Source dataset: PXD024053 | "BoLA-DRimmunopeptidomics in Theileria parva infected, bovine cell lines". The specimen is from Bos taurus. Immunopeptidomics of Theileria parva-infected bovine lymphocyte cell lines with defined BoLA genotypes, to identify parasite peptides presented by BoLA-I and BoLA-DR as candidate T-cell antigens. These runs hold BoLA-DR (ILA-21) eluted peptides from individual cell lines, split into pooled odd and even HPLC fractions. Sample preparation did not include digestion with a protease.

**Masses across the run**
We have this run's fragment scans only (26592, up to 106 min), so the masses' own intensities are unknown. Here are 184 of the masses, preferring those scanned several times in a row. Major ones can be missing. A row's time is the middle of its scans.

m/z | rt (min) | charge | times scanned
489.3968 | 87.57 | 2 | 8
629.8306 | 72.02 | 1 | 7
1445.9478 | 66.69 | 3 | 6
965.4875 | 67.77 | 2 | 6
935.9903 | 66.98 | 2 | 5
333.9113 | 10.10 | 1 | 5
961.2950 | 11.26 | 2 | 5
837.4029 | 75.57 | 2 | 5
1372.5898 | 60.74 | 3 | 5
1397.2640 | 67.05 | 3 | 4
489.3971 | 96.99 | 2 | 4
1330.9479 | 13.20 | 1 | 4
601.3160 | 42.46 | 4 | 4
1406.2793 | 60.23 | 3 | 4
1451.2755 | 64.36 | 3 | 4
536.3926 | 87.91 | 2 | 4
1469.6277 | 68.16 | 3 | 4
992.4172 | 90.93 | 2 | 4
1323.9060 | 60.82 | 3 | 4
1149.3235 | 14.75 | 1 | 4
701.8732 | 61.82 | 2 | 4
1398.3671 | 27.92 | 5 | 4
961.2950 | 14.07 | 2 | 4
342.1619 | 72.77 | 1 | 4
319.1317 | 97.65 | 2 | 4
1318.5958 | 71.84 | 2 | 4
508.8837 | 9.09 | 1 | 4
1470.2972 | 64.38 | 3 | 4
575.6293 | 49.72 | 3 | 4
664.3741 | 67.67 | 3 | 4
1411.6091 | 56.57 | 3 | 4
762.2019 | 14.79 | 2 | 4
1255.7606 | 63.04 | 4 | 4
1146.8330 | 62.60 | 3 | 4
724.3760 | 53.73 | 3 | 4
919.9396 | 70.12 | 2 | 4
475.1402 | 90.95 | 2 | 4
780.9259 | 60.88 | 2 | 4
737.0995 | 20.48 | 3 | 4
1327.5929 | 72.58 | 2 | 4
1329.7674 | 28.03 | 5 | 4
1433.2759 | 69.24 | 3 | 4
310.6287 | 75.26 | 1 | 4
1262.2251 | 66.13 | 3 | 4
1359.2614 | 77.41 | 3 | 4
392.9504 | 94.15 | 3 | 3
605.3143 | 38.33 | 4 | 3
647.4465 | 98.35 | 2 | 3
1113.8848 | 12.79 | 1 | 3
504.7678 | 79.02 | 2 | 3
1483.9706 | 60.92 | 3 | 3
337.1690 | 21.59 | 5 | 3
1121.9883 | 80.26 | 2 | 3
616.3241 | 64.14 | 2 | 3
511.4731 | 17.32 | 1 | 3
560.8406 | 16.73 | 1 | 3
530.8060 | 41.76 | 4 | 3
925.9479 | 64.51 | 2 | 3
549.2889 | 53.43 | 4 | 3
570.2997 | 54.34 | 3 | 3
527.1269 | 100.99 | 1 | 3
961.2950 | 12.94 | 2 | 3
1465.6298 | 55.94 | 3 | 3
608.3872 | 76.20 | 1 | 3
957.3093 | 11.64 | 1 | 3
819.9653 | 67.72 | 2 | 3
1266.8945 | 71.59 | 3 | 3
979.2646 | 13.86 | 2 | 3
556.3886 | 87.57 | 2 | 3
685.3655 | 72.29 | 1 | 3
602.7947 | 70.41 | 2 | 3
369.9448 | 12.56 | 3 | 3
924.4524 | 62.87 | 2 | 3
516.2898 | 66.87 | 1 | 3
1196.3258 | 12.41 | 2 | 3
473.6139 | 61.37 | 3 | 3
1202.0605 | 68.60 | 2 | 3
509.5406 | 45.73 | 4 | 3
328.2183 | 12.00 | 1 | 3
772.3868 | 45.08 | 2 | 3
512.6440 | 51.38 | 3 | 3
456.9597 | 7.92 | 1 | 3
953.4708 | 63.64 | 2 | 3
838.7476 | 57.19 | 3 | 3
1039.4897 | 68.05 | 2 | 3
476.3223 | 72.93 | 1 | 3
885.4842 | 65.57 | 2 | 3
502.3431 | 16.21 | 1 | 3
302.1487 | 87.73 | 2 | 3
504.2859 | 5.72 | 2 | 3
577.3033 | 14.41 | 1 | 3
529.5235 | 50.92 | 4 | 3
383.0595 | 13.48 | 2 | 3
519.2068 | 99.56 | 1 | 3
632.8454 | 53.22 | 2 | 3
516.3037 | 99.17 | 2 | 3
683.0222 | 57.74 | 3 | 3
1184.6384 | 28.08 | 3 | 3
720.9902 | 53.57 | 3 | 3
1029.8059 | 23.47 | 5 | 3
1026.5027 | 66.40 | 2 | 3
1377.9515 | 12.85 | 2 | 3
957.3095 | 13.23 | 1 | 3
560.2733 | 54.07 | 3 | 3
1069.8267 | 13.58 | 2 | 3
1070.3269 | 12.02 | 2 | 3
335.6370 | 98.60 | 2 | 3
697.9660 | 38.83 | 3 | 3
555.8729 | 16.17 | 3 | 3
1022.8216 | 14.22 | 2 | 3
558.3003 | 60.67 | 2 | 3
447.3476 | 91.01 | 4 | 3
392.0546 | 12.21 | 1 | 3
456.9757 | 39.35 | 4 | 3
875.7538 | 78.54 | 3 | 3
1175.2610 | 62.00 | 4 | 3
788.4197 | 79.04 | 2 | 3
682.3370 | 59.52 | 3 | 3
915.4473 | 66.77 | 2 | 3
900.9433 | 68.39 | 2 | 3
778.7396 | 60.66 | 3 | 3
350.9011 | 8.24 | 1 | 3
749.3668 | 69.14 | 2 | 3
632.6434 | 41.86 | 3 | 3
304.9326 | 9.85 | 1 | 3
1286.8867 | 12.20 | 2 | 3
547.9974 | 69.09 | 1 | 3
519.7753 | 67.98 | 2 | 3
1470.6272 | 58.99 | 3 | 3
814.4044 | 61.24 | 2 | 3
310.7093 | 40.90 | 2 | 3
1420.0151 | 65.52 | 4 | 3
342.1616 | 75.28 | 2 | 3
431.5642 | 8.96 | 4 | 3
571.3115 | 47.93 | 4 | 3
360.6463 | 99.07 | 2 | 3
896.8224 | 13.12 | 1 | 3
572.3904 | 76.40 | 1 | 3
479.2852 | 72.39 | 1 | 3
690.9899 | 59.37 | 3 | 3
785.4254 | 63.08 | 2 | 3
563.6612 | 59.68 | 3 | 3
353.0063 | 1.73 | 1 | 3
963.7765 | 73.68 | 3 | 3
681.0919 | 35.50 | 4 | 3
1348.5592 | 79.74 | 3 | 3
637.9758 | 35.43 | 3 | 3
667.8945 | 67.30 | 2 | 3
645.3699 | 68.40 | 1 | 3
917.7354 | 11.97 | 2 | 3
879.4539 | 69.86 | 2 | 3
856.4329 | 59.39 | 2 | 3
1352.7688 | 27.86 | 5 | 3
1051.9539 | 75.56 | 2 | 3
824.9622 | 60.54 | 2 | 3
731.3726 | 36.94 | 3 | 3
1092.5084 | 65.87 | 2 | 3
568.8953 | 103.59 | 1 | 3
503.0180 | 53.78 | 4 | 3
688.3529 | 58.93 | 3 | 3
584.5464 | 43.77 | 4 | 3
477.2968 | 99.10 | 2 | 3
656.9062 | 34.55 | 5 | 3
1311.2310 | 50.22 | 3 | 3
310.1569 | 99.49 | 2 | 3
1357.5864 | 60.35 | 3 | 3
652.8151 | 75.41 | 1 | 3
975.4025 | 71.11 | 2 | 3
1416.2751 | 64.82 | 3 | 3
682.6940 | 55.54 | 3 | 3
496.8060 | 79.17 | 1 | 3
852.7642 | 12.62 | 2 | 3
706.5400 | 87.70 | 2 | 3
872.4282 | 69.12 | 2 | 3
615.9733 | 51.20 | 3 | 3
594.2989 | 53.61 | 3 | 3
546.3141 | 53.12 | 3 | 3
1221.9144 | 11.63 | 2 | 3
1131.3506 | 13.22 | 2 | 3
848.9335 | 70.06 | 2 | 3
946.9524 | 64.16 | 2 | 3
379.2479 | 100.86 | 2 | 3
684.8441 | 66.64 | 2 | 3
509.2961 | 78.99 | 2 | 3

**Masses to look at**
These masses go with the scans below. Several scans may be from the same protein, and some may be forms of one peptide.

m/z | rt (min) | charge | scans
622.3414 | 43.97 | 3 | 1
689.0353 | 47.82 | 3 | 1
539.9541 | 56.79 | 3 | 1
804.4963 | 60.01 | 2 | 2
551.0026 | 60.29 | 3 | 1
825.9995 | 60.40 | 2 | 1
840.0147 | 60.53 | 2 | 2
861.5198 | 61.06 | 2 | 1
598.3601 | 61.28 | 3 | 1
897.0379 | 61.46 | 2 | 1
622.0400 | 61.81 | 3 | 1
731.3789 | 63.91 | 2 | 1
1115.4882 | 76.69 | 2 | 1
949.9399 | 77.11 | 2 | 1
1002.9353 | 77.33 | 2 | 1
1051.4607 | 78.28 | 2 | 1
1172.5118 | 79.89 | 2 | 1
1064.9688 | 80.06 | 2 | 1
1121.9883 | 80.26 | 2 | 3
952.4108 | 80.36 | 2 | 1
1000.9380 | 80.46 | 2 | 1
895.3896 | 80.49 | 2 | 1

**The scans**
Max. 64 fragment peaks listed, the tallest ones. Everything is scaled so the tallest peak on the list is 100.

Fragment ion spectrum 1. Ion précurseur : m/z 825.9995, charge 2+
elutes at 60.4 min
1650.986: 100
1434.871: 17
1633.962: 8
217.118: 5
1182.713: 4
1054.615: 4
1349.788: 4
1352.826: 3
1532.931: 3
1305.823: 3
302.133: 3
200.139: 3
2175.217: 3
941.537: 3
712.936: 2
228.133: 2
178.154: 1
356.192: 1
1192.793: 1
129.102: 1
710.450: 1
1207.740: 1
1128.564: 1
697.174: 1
Fragment annotation:
a2	200.139
y2	217.118
b2	228.133
b4	356.192
b7	710.450
y8	941.537
y9	1054.615
y10	1182.713
b12	1305.823
y12	1352.826
b13	1434.871
precursor	1650.986
Sequences that fit: {"NLAGLKILRVINEPT": "99%"}
Protein: Heat shock 70 kDa protein 13 (HSPA13, Q2TBX4)

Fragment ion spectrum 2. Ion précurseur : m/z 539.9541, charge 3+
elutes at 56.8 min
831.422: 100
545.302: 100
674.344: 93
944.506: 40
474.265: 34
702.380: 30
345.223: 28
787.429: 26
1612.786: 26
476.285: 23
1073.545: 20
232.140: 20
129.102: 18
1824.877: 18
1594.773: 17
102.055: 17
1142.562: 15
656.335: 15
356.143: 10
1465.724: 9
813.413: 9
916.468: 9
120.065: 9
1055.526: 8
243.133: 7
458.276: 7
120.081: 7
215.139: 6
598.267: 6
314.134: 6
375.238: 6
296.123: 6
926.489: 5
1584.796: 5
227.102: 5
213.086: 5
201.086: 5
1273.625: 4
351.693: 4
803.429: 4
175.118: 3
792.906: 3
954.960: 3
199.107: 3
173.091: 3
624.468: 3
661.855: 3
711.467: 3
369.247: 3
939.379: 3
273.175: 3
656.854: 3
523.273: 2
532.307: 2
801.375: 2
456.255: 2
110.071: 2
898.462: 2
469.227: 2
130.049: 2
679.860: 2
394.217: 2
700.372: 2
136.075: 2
Fragment annotation:
Imm-E	102.055
Imm-F	120.081
EA-CO internal	173.091
y1	175.118
TP internal	199.107
EA internal	201.086
EL-CO internal	215.139
PE internal	227.102
y2	232.140
EL internal	243.133
y3	345.223
b6^2	351.693
PEE internal	356.143
b3	375.238
y7^2	394.217
y4-H2O	456.255
b4-H2O	458.276
PEEL internal	469.227
y4	474.265
b4	476.285
y5	545.302
PEELE internal	598.267
y6-H2O	656.335
y6	674.344
b6	702.380
y7	787.429
a7	803.429
b7-H2O	813.413
b7	831.422
y8-H2O	898.462
y8	916.468
b8-H2O	926.489
b8	944.506
b9	1073.545
y10	1142.562
b11	1273.625
Sequences that fit: {"KVFTPEELEAEIGR": "99%"}
Protein: Heat shock 70 kDa protein 13 (HSPA13, Q2TBX4)

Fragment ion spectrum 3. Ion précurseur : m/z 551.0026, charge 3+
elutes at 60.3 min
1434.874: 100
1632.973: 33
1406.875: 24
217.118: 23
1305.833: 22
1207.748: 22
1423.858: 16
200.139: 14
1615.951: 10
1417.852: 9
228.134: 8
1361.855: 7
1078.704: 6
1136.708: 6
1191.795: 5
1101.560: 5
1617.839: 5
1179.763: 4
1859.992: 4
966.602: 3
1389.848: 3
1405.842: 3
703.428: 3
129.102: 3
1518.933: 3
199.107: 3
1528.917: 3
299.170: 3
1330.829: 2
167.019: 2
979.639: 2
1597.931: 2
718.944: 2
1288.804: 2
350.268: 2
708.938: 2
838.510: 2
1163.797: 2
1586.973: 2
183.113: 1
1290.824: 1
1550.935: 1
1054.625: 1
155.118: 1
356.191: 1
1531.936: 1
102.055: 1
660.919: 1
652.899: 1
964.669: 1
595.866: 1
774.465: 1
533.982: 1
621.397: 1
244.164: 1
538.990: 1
Same neutral mass as scan 1, at another charge and at about the same time. Shared peaks include scan 1's b2, b4, b12, b13, y2 and y9.
Fragment annotation:
y1-H2O	102.055
y2-H2O	199.107
a2	200.139
y2	217.118
b2	228.134
b3	299.170
b4	356.191
y13-H2O^2	703.428
b13-H2O^2	708.938
b9	979.639
y9	1054.625
b10	1078.704
a11	1163.797
b11	1191.795
b12-NH3	1288.804
b12	1305.833
y13-H2O	1405.842
a13	1406.875
b13-NH3	1417.852
y13	1423.858
b13	1434.874
y14-H2O	1518.933
b14	1531.936
Sequences that fit: {"NLAGLKILRVINEPT": "99%"}
Protein: Heat shock 70 kDa protein 13 (HSPA13, Q2TBX4)

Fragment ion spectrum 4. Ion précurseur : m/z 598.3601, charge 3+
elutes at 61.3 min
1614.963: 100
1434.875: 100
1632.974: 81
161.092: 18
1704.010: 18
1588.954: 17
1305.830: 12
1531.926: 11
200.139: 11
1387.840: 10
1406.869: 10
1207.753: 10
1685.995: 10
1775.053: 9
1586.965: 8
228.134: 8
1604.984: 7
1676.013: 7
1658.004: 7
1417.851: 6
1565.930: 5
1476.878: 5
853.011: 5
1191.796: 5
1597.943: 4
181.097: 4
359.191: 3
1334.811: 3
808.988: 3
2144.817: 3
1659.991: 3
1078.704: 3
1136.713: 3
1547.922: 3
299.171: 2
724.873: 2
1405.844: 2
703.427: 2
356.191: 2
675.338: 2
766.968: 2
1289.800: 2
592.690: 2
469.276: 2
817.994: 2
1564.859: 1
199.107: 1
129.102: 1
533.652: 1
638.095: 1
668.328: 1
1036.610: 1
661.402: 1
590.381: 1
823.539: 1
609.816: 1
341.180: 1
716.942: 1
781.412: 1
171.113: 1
Against scan 3, this peptide measures about 142.07 Da heavier. Recurring here: that scan's b2, b3, b4, b10, b11, b12, b13 and b14. Moved by the same mass: scan 3's y2 to 359.191 (y4 here), y13 to 1565.930 (y15 here).
Fragment annotation:
y2	161.092
GL internal	171.113
PT-H2O internal	181.097
PT internal	199.107
a2	200.139
b2	228.134
b3	299.171
y4-H2O	341.180
b4	356.191
y4	359.191
b5	469.276
b8	823.539
b10	1078.704
b11	1191.796
b12	1305.830
b13-NH3	1417.851
b13	1434.875
y14-H2O	1476.878
b14	1531.926
y15-H2O	1547.922
y15	1565.930
a15	1604.984
b15-H2O	1614.963
b15	1632.974
a16	1676.013
b16-H2O	1685.995
b16	1704.010
Sequences that fit: {"NLAGLKILRVINEPTAA": "99%"}
Protein: Heat shock 70 kDa protein 13 (HSPA13, Q2TBX4)

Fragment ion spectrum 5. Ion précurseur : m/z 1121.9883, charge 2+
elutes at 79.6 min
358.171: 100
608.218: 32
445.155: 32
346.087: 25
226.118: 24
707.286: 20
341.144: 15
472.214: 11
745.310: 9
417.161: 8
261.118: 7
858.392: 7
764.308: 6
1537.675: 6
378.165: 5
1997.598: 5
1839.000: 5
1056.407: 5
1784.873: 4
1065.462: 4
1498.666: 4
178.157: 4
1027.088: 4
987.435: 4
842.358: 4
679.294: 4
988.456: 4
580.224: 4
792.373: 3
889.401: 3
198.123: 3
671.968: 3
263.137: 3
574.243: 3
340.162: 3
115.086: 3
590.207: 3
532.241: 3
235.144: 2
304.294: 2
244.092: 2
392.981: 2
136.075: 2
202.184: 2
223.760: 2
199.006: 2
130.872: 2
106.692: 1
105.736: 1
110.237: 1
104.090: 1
Fragment annotation:
Imm-Y	136.075
PQ-CO internal	198.123
PQ internal	226.118
VY-CO internal	235.144
y2-NH3	244.092
y2	261.118
VY internal	263.137
y3-H2O	340.162
y3-NH3	341.144
b3	346.087
y3	358.171
DVY internal	378.165
a4	417.161
b4	445.155
y4	472.214
a5	580.224
b5-H2O	590.207
b5	608.218
a6	679.294
b6	707.286
y7	745.310
b7	764.308
y8	858.392
y9	987.435
b9	1056.407
b13	1498.666
Sequences that fit: {"DDDVYVGYESLELADSNPQN": "99%"}
Protein: Heat shock 70 kDa protein 13 (HSPA13, Q2TBX4)

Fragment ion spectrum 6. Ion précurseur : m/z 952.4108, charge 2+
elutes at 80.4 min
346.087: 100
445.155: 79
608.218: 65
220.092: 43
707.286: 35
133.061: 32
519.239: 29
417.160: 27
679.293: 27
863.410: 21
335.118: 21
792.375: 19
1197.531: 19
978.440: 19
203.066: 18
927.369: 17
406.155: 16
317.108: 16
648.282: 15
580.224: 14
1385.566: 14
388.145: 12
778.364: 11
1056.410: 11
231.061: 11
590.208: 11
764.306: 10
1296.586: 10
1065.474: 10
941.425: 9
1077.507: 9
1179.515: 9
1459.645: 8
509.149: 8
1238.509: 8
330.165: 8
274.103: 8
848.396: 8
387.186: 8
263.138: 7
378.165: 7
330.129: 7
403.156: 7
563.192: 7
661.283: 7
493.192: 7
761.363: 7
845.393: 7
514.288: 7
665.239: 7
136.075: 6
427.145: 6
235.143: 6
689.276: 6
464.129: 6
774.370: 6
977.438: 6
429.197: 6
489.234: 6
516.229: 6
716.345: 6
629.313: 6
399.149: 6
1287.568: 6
Relative to scan 5, the neutral mass is about 339.15 Da lighter. Recurring here: scan 5's b3, b4, b5, b6, b7 and b9. Shifted by that mass: that scan's y4 to 133.061 (y1 here), y7 to 406.155 (y4 here), y8 to 519.239 (y5 here), y9 to 648.282 (y6 here).
Fragment annotation:
y1	133.061
Imm-Y	136.075
a2	203.066
y2	220.092
b2	231.061
VY-CO internal	235.143
VY internal	263.138
ADS internal	274.103
y3-H2O	317.108
DDV internal	330.129
ESL internal	330.165
y3	335.118
b3	346.087
DVY internal	378.165
LADS internal	387.186
y4-H2O	388.145
y4	406.155
a4	417.160
b4-H2O	427.145
ELAD internal	429.197
b4	445.155
DDVY internal	493.192
y5	519.239
a5	580.224
b5-H2O	590.208
b5	608.218
y6	648.282
a6	679.293
b6-H2O	689.276
b6	707.286
y7	761.363
b7	764.306
y8	848.396
b8	927.369
y9	977.438
b9	1056.410
y11-H2O	1179.515
y11	1197.531
b11-H2O	1238.509
y12	1296.586
b12	1385.566
y13	1459.645
Sequences that fit: {"DDDVYVGYESLELADSN": "99%"}
Protein: Heat shock 70 kDa protein 13 (HSPA13, Q2TBX4)

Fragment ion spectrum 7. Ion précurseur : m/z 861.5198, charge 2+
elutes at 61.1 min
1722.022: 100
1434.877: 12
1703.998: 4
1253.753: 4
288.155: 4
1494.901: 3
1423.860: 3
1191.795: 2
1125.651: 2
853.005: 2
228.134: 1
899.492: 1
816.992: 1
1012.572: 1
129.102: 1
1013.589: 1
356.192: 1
Relative to scan 4, the neutral mass is about 71.03 Da lighter. Recurring here: scan 4's b2, b4, b11 and b13. Moved by the same mass: that scan's y4 to 288.155 (y3 here), y15 to 1494.901 (y14 here).
Fragment annotation:
b2	228.134
y3	288.155
b4	356.192
b15^2	816.992
precursor-NH3^2	853.005
y8	899.492
y9	1012.572
y10	1125.651
b11	1191.795
y11	1253.753
y13	1423.860
b13	1434.877
y14	1494.901
precursor	1722.022
Sequences that fit: {"NLAGLKILRVINEPTA": "99%"}
Protein: Heat shock 70 kDa protein 13 (HSPA13, Q2TBX4)

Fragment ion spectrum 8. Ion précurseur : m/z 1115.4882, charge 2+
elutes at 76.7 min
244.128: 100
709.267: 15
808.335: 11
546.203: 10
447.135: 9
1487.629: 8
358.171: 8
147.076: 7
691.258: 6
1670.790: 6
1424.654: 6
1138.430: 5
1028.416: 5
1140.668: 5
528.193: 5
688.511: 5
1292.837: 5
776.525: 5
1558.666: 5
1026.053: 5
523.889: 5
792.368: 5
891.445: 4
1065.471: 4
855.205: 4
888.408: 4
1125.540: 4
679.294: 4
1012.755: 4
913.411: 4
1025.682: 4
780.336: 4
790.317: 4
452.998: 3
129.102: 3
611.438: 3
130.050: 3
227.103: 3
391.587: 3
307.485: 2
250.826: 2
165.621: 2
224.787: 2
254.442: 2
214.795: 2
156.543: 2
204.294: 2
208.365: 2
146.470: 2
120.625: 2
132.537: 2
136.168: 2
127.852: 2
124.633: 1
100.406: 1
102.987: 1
Fragment annotation:
y1-NH3	130.050
y1	147.076
y2-NH3	227.103
y2	244.128
y3	358.171
b4	447.135
b5-H2O	528.193
b5	546.203
b6-H2O	691.258
b6	709.267
a7	780.336
b7-H2O	790.317
b7	808.335
b9	1028.416
Sequences that fit: {"TDDDVYVGYESLELADSNPQ": "90%"}
Protein: Heat shock 70 kDa protein 13 (HSPA13, Q2TBX4)

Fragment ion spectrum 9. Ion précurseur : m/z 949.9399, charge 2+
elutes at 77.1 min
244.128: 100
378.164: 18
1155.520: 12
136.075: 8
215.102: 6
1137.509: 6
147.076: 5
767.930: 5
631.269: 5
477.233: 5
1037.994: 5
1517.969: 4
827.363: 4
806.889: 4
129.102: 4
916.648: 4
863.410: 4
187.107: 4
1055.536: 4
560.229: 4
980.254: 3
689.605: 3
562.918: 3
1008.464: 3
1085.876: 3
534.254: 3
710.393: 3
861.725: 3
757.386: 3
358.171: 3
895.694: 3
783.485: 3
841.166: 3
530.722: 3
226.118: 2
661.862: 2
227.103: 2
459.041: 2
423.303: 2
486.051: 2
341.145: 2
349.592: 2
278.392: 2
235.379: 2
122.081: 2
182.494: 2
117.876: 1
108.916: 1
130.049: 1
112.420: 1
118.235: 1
Relative to scan 8, the neutral mass is about 331.10 Da lighter. The peaks in common include that scan's y1, y2 and y3. Moved by the same mass: scan 8's b5 to 215.102 (b2 here), b6 to 378.164 (b3 here), b7 to 477.233 (b4 here).
Fragment annotation:
y1-NH3	130.049
Imm-Y	136.075
y1	147.076
a2	187.107
b2	215.102
y2-H2O	226.118
y2-NH3	227.103
y2	244.128
y3-NH3	341.145
y3	358.171
b3	378.164
b4	477.233
b5	534.254
y5	560.229
y6	631.269
b9-H2O	1008.464
b10-H2O	1137.509
b10	1155.520
Sequences that fit: {"DVYVGYESLELADSNPQ": "99%"}
Protein: Heat shock 70 kDa protein 13 (HSPA13, Q2TBX4)

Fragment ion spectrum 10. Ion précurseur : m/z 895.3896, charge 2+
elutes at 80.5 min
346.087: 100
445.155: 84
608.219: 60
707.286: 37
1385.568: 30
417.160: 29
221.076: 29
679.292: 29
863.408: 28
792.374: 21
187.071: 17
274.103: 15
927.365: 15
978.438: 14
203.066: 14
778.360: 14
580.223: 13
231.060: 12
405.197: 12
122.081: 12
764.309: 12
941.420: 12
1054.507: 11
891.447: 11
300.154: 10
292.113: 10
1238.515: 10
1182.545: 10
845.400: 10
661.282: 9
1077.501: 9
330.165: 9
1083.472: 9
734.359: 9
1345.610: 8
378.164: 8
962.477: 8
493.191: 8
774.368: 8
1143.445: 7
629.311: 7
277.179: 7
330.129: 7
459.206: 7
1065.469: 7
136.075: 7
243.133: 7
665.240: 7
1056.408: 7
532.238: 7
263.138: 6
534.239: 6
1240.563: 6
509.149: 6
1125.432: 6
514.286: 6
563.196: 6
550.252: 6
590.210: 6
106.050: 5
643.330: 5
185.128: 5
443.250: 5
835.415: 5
Against scan 6, this peptide measures about 114.04 Da lighter. The peaks in common include scan 6's b3, b4, b5, b6, b7, b8, b9 and b12. Shifted by that mass: scan 6's y2 to 106.050 (y1 here), y3 to 221.076 (y2 here), y4 to 292.113 (y3 here), y5 to 405.197 (y4 here), y6 to 534.239 (y5 here).
Fragment annotation:
y1	106.050
Imm-Y	136.075
LA internal	185.128
AD internal	187.071
a2	203.066
y2	221.076
b2	231.060
LE internal	243.133
VY internal	263.138
y3-H2O	274.103
y3	292.113
LAD internal	300.154
DDV internal	330.129
ESL internal	330.165
b3	346.087
DVY internal	378.164
y4	405.197
a4	417.160
SLEL internal	443.250
b4	445.155
ESLE internal	459.206
DDVY internal	493.191
y5	534.239
a5	580.223
b5-H2O	590.210
b5	608.219
y6-H2O	629.311
a6	679.292
b6	707.286
y7	734.359
b7	764.309
b8	927.365
b9	1056.408
y10-H2O	1065.469
y10	1083.472
b10-H2O	1125.432
b10	1143.445
y11	1182.545
b11-H2O	1238.515
y12	1345.610
b12	1385.568
Sequences that fit: {"DDDVYVGYESLELADS": "99%"}
Protein: Heat shock 70 kDa protein 13 (HSPA13, Q2TBX4)

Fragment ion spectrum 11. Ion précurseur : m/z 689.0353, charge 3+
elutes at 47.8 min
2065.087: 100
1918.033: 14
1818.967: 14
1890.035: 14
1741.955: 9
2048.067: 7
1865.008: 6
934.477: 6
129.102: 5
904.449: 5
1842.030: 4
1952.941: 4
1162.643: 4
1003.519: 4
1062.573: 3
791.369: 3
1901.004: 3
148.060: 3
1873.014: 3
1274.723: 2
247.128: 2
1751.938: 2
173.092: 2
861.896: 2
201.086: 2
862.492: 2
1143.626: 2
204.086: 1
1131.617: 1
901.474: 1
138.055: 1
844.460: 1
Fragment annotation:
y1	148.060
a2	173.092
b2	201.086
y2	247.128
y7	791.369
b15^2	844.460
b16-NH3^2	901.474
y8	904.449
b8	934.477
y9	1003.519
b9	1062.573
y10	1131.617
b10-H2O	1143.626
b11	1274.723
b16	1818.967
y16	1865.008
a17	1890.035
b17-NH3	1901.004
b17	1918.033
precursor	2065.087
Sequences that fit: {"AEIGRYPFKVLNKNGMVE": "99%"}
Protein: Heat shock 70 kDa protein 13 (HSPA13, Q2TBX4)

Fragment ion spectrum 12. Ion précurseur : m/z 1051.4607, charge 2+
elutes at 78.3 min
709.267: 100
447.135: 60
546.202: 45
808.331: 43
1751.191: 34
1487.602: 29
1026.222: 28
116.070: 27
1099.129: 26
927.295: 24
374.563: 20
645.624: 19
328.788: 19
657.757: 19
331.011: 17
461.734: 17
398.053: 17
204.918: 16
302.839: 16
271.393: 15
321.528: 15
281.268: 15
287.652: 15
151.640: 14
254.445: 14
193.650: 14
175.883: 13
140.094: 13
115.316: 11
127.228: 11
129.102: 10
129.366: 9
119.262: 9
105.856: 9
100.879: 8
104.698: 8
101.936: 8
Compared with scan 8, this peptide measures about 128.05 Da lighter. Recurring here: that scan's b4, b5, b6 and b7. Shifted by that mass: scan 8's y2 to 116.070 (y1 here).
Fragment annotation:
y1	116.070
b4	447.135
b5	546.202
b6	709.267
b7	808.331
Sequences that fit: {"TDDDVYVGYESLELADSNP": "90%"}
Protein: Heat shock 70 kDa protein 13 (HSPA13, Q2TBX4)

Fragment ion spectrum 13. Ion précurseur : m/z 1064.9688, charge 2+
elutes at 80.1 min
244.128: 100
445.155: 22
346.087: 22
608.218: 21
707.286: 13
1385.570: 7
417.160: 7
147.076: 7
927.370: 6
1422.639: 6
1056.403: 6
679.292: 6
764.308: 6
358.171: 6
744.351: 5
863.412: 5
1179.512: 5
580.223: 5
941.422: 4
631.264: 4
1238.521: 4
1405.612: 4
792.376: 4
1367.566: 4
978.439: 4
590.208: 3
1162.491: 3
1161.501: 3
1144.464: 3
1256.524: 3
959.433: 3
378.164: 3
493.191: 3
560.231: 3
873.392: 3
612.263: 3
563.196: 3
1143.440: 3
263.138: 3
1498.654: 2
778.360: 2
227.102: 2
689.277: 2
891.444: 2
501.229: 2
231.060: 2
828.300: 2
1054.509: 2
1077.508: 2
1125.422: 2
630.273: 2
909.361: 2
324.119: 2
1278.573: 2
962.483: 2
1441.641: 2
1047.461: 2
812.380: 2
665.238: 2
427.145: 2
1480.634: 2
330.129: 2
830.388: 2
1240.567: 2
Compared with scan 8, the neutral mass is about 101.04 Da lighter. Shared peaks include that scan's y1, y2 and y3. Shifted by that mass: that scan's b4 to 346.087 (b3 here), b5 to 445.155 (b4 here), b6 to 608.218 (b5 here), b7 to 707.286 (b6 here), b9 to 927.370 (b8 here).
Fragment annotation:
y1	147.076
y2-NH3	227.102
b2	231.060
y2	244.128
VY internal	263.138
DDV internal	330.129
b3	346.087
y3	358.171
DVY internal	378.164
a4	417.160
b4-H2O	427.145
b4	445.155
DDVY internal	493.191
y5	560.231
a5	580.223
b5-H2O	590.208
b5	608.218
y6	631.264
a6	679.292
b6-H2O	689.277
b6	707.286
y7	744.351
b7	764.308
y8	873.392
b8-H2O	909.361
b8	927.370
b9	1056.403
b10	1143.440
b11-H2O	1238.521
b11	1256.524
b12-H2O	1367.566
b12	1385.570
y13-NH3	1405.612
y13	1422.639
b13-H2O	1480.634
b13	1498.654
Sequences that fit: {"DDDVYVGYESLELADSNPQ": "99%"}
Protein: Heat shock 70 kDa protein 13 (HSPA13, Q2TBX4)

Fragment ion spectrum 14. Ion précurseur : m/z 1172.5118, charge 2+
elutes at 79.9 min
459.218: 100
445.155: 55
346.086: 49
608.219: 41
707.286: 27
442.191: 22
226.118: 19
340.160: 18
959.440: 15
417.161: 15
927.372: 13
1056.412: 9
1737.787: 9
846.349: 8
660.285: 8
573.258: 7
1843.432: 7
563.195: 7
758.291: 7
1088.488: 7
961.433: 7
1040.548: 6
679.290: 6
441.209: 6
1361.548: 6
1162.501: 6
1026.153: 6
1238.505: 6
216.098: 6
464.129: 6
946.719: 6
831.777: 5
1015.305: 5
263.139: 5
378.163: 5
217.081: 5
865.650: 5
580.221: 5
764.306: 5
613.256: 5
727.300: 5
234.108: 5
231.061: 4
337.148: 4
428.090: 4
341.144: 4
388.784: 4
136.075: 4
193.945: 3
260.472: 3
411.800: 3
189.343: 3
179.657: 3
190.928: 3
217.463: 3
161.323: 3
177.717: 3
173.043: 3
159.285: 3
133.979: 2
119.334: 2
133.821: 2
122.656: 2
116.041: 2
Against scan 5, the neutral mass is about 101.05 Da heavier. Shared peaks include that scan's b3, b4, b5, b6, b7 and b9. Moved by the same mass: that scan's y3 to 459.218 (y4 here), y4 to 573.258 (y5 here), y7 to 846.349 (y8 here), y8 to 959.440 (y9 here), y9 to 1088.488 (y10 here).
Fragment annotation:
Imm-Y	136.075
y2-H2O	216.098
y2-NH3	217.081
PQ internal	226.118
b2	231.061
y2	234.108
VY internal	263.139
NPQ internal	340.160
b3	346.086
DVY internal	378.163
a4	417.161
y4-H2O	441.209
y4-NH3	442.191
b4	445.155
y4	459.218
y5	573.258
a5	580.221
b5	608.219
y6	660.285
a6	679.290
b6	707.286
y7-NH3	758.291
b7	764.306
y8	846.349
b8	927.372
y9	959.440
b9	1056.412
y10	1088.488
b11-H2O	1238.505
Sequences that fit: {"DDDVYVGYESLELADSNPQNT": "99%"}
Protein: Heat shock 70 kDa protein 13 (HSPA13, Q2TBX4)

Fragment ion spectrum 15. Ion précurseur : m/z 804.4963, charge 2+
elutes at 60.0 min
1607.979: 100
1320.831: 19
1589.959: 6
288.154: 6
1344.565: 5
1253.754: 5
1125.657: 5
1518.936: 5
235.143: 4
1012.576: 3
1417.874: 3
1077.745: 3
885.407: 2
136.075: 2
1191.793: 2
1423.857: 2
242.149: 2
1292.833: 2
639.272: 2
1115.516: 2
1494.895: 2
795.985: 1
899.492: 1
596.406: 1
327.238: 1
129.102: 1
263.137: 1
Against scan 7, the neutral mass is about 114.05 Da lighter. The peaks in common include scan 7's y3, y8, y9, y10, y11, y13 and y14. Moved by the same mass: scan 7's b4 to 242.149 (b3 here), b11 to 1077.745 (b10 here), b13 to 1320.831 (b12 here).
Fragment annotation:
b3	242.149
y3	288.154
b6	596.406
precursor-NH3^2	795.985
y8	899.492
y9	1012.576
b10	1077.745
y10	1125.657
b11	1191.793
y11	1253.754
a12	1292.833
b12	1320.831
b13	1417.874
y13	1423.857
y14	1494.895
b14	1518.936
precursor	1607.979
Sequences that fit: {"LAGLKILRVINEPTA": "99%"}
Protein: Heat shock 70 kDa protein 13 (HSPA13, Q2TBX4)

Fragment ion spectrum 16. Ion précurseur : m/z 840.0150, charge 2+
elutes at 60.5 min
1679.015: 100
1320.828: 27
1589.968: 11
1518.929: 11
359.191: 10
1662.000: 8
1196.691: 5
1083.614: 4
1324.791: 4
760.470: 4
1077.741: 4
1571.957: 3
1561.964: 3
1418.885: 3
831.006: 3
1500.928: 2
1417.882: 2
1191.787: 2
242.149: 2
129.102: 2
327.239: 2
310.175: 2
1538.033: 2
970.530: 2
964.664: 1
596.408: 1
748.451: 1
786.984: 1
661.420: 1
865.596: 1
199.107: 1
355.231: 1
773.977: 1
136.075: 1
Against scan 15, this peptide measures about 71.04 Da heavier. Shared peaks include scan 15's b3, b6, b10, b11, b12, b13 and b14. Shifted by that mass: scan 15's y3 to 359.191 (y4 here), y8 to 970.530 (y9 here), y9 to 1083.614 (y10 here), y10 to 1196.691 (y11 here), y11 to 1324.791 (y12 here).
Fragment annotation:
PT internal	199.107
b3	242.149
a4	327.239
b4	355.231
y4	359.191
b6	596.408
precursor-H2O^2	831.006
b8	865.596
b9	964.664
y9	970.530
b10	1077.741
y10	1083.614
b11	1191.787
y11	1196.691
b12	1320.828
y12	1324.791
b13	1417.882
b13 isotope	1418.885
b14-H2O	1500.928
b14	1518.929
a15	1561.964
b15-H2O	1571.957
b15	1589.968
precursor	1679.015
Sequences that fit: {"LAGLKILRVINEPTAA": "99%"}
Protein: Heat shock 70 kDa protein 13 (HSPA13, Q2TBX4)

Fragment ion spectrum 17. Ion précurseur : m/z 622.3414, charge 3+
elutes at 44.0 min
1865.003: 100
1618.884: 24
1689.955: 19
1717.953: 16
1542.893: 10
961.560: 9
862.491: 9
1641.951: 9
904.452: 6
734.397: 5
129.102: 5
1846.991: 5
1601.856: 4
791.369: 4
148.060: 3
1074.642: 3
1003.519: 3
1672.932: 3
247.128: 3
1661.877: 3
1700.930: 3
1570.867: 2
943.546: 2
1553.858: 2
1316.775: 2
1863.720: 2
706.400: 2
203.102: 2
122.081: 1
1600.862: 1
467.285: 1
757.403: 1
Against scan 11, this peptide measures about 200.08 Da lighter. Shared peaks include scan 11's y1, y2, y7, y8 and y9. Moved by the same mass: that scan's b8 to 734.397 (b6 here), b9 to 862.491 (b7 here), b11 to 1074.642 (b9 here), b16 to 1618.884 (b14 here), b17 to 1717.953 (b15 here).
Fragment annotation:
y1	148.060
y2	247.128
a6	706.400
b6	734.397
y7	791.369
b7	862.491
y8	904.452
b8-H2O	943.546
b8	961.560
y9	1003.519
b9	1074.642
b11	1316.775
b14-H2O	1600.862
b14-NH3	1601.856
b14	1618.884
a15	1689.955
b15-NH3	1700.930
b15	1717.953
precursor	1865.003
Sequences that fit: {"IGRYPFKVLNKNGMVE": "90%"}
Protein: Heat shock 70 kDa protein 13 (HSPA13, Q2TBX4)

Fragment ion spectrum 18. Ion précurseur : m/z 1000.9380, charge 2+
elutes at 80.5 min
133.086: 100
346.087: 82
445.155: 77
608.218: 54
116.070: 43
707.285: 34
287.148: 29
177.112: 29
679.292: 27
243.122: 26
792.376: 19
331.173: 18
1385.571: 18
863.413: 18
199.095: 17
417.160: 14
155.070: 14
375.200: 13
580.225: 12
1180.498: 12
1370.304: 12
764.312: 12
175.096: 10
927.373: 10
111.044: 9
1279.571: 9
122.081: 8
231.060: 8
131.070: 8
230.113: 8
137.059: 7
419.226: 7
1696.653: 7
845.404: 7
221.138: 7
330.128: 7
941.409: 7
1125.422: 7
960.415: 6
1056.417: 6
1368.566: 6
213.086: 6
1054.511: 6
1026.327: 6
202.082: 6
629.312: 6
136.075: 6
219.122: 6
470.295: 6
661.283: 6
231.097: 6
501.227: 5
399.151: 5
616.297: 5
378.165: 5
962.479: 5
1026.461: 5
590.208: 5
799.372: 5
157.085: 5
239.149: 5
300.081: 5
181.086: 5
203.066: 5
Against scan 6, the neutral mass is about 97.05 Da heavier. Shared peaks include scan 6's b3, b4, b5, b6, b7, b8, b9 and b12. Shifted by that mass: scan 6's y1 to 230.113 (y2 here), y5 to 616.297 (y6 here).
Fragment annotation:
y1	116.070
Imm-Y	136.075
SN internal	202.082
a2	203.066
y2-NH3	213.086
y2	230.113
b2	231.060
DDV internal	330.128
b3	346.087
DVY internal	378.165
a4	417.160
VYVG internal	419.226
b4	445.155
a5	580.225
b5-H2O	590.208
b5	608.218
y6	616.297
a6	679.292
b6	707.285
b7	764.312
b8	927.373
b9	1056.417
b12	1385.571
Sequences that fit: {"DDDVYVGYESLELADSNP": "99%"}
Protein: Heat shock 70 kDa protein 13 (HSPA13, Q2TBX4)

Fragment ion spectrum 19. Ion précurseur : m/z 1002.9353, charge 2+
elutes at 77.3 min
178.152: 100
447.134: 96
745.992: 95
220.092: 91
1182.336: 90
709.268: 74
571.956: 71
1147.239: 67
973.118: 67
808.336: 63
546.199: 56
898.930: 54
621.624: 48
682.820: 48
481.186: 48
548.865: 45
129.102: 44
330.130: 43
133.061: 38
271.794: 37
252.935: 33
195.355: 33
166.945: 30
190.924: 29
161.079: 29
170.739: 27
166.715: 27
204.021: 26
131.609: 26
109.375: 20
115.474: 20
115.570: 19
Compared with scan 12, this peptide measures about 97.05 Da lighter. The peaks in common include that scan's b4, b5, b6 and b7.
Fragment annotation:
y1	133.061
y2	220.092
DDV internal	330.130
b4	447.134
b5	546.199
b6	709.268
b7	808.336
Sequences that fit: {"TDDDVYVGYESLELADSN": "90%"}
Protein: Heat shock 70 kDa protein 13 (HSPA13, Q2TBX4)

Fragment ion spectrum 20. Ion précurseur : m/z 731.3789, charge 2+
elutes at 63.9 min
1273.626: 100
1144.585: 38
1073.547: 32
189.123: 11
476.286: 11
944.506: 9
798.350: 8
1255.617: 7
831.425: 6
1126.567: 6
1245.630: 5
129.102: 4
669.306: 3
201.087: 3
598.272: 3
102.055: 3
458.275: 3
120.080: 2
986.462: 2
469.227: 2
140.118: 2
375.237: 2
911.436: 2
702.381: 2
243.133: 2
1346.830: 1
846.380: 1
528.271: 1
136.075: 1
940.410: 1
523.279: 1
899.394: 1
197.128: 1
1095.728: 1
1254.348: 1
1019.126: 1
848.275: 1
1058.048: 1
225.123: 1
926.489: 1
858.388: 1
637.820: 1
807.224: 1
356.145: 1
Against scan 2, the neutral mass is about 156.10 Da lighter. Shared peaks include scan 2's b3, b4, b6, b7, b8, b9 and b11. Moved by the same mass: scan 2's y3 to 189.123 (y2 here), y10 to 986.462 (y9 here).
Fragment annotation:
Imm-E	102.055
Imm-F	120.080
y2	189.123
EA internal	201.087
EL-H2O internal	225.123
EL internal	243.133
PEE internal	356.145
b3	375.237
b4-H2O	458.275
PEEL internal	469.227
b4	476.286
b9-H2O^2	528.271
PEELE internal	598.272
PEELEA internal	669.306
b6	702.381
b7	831.425
b8-H2O	926.489
b8	944.506
y9	986.462
b9	1073.547
b10-H2O	1126.567
b10	1144.585
a11	1245.630
b11-H2O	1255.617
b11	1273.626
Sequences that fit: {"KVFTPEELEAEIG": "99%"}
Protein: Heat shock 70 kDa protein 13 (HSPA13, Q2TBX4)

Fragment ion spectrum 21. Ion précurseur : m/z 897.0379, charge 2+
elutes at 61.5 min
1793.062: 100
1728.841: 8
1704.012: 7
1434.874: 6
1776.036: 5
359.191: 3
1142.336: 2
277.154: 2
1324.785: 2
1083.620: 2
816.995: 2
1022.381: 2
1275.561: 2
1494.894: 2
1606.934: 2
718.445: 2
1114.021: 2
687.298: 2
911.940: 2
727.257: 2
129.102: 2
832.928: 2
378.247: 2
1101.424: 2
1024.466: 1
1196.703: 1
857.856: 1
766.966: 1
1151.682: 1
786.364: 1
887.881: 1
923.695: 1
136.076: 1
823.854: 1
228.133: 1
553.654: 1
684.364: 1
The same neutral mass as scan 4, at another charge and at about the same time. Shared peaks include that scan's b2, b13, b16 and y4.
Fragment annotation:
b2	228.133
y4	359.191
b15^2	816.995
y10	1083.620
y11	1196.703
y12	1324.785
b13	1434.874
y14	1494.894
b16	1704.012
precursor	1793.062
Sequences that fit: {"NLAGLKILRVINEPTAA": "99%"}
Protein: Heat shock 70 kDa protein 13 (HSPA13, Q2TBX4)

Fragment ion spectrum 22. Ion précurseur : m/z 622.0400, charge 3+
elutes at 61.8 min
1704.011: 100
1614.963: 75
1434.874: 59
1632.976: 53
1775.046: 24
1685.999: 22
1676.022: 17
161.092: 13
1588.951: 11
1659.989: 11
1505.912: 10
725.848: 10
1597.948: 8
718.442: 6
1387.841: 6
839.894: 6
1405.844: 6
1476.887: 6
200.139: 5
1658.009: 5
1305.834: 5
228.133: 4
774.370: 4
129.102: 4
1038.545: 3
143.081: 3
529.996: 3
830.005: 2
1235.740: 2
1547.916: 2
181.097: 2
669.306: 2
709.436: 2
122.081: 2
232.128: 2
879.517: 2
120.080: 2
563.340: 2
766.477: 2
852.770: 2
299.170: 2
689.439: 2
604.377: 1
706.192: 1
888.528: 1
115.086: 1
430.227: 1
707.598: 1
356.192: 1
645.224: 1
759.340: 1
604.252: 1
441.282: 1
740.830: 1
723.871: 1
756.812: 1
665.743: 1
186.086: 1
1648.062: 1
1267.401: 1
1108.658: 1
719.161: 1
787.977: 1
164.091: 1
Against scan 21, this peptide measures about 71.04 Da heavier. Shared peaks include scan 21's b2, b13 and b16. Moved by the same mass: scan 21's y4 to 430.227 (y5 here).
Fragment annotation:
y2-H2O	143.081
y2	161.092
a2	200.139
b2	228.133
y3	232.128
b3	299.170
b4	356.192
y5	430.227
b17-NH3^2	879.517
b12	1305.834
b13	1434.874
y15-H2O	1547.916
b15-H2O	1614.963
b15	1632.976
a16	1676.022
b16-H2O	1685.999
b16	1704.011
b17	1775.046
Sequences that fit: {"NLAGLKILRVINEPTAAA": "99%"}
Protein: Heat shock 70 kDa protein 13 (HSPA13, Q2TBX4)

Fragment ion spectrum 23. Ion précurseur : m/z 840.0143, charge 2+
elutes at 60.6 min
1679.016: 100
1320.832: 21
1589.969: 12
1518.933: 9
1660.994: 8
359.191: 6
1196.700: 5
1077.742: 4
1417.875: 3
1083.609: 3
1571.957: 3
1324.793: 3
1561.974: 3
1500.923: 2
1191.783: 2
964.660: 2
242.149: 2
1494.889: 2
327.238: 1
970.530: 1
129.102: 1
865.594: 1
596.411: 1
Same precursor as scan 16 and at about the same time. The peaks in common include that scan's b13, b14, b15, y4, y9, y10, y11 and y12.
Fragment annotation:
b3	242.149
y4	359.191
b6	596.411
b8	865.594
b9	964.660
y9	970.530
b10	1077.742
y10	1083.609
b11	1191.783
y11	1196.700
b12	1320.832
y12	1324.793
b13	1417.875
y14	1494.889
b14-H2O	1500.923
b14	1518.933
a15	1561.974
b15-H2O	1571.957
b15	1589.969
precursor	1679.016
Sequences that fit: {"LAGLKILRVINEPTAA": "99%"}
Protein: Heat shock 70 kDa protein 13 (HSPA13, Q2TBX4)

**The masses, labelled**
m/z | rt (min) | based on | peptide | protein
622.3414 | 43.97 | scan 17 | IGRYPFKVLNKNGMVE | HSPA13
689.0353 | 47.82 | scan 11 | AEIGRYPFKVLNKNGMVE | HSPA13
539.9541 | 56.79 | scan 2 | KVFTPEELEAEIGR | HSPA13
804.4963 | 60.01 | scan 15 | LAGLKILRVINEPTA | HSPA13
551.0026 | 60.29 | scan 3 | NLAGLKILRVINEPT | HSPA13
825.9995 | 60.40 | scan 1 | NLAGLKILRVINEPT | HSPA13
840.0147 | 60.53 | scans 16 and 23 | LAGLKILRVINEPTAA | HSPA13
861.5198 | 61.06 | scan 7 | NLAGLKILRVINEPTA | HSPA13
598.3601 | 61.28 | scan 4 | NLAGLKILRVINEPTAA | HSPA13
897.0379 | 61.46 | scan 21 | NLAGLKILRVINEPTAA | HSPA13
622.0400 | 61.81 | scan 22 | NLAGLKILRVINEPTAAA | HSPA13
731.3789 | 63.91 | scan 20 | KVFTPEELEAEIG | HSPA13
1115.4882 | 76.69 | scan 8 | TDDDVYVGYESLELADSNPQ | HSPA13
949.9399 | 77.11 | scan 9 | DVYVGYESLELADSNPQ | HSPA13
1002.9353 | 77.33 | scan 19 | TDDDVYVGYESLELADSN | HSPA13
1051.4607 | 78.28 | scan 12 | TDDDVYVGYESLELADSNP | HSPA13
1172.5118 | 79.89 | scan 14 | DDDVYVGYESLELADSNPQNT | HSPA13
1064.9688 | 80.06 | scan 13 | DDDVYVGYESLELADSNPQ | HSPA13
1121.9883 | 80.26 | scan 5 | DDDVYVGYESLELADSNPQN | HSPA13
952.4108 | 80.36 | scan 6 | DDDVYVGYESLELADSN | HSPA13
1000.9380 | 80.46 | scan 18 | DDDVYVGYESLELADSNP | HSPA13
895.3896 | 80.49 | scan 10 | DDDVYVGYESLELADS | HSPA13

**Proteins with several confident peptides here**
- Scans 1, 2, 3, 4, 5, 6, 7, 8, 9, 10, 11, 12, 13, 14, 15, 16, 17, 18, 19, 20, 21, 22 and 23: 20 peptides of Heat shock 70 kDa protein 13 (HSPA13, Q2TBX4). These scans cover residues 74-95, 105-131 and 191-208 of its 471 residues.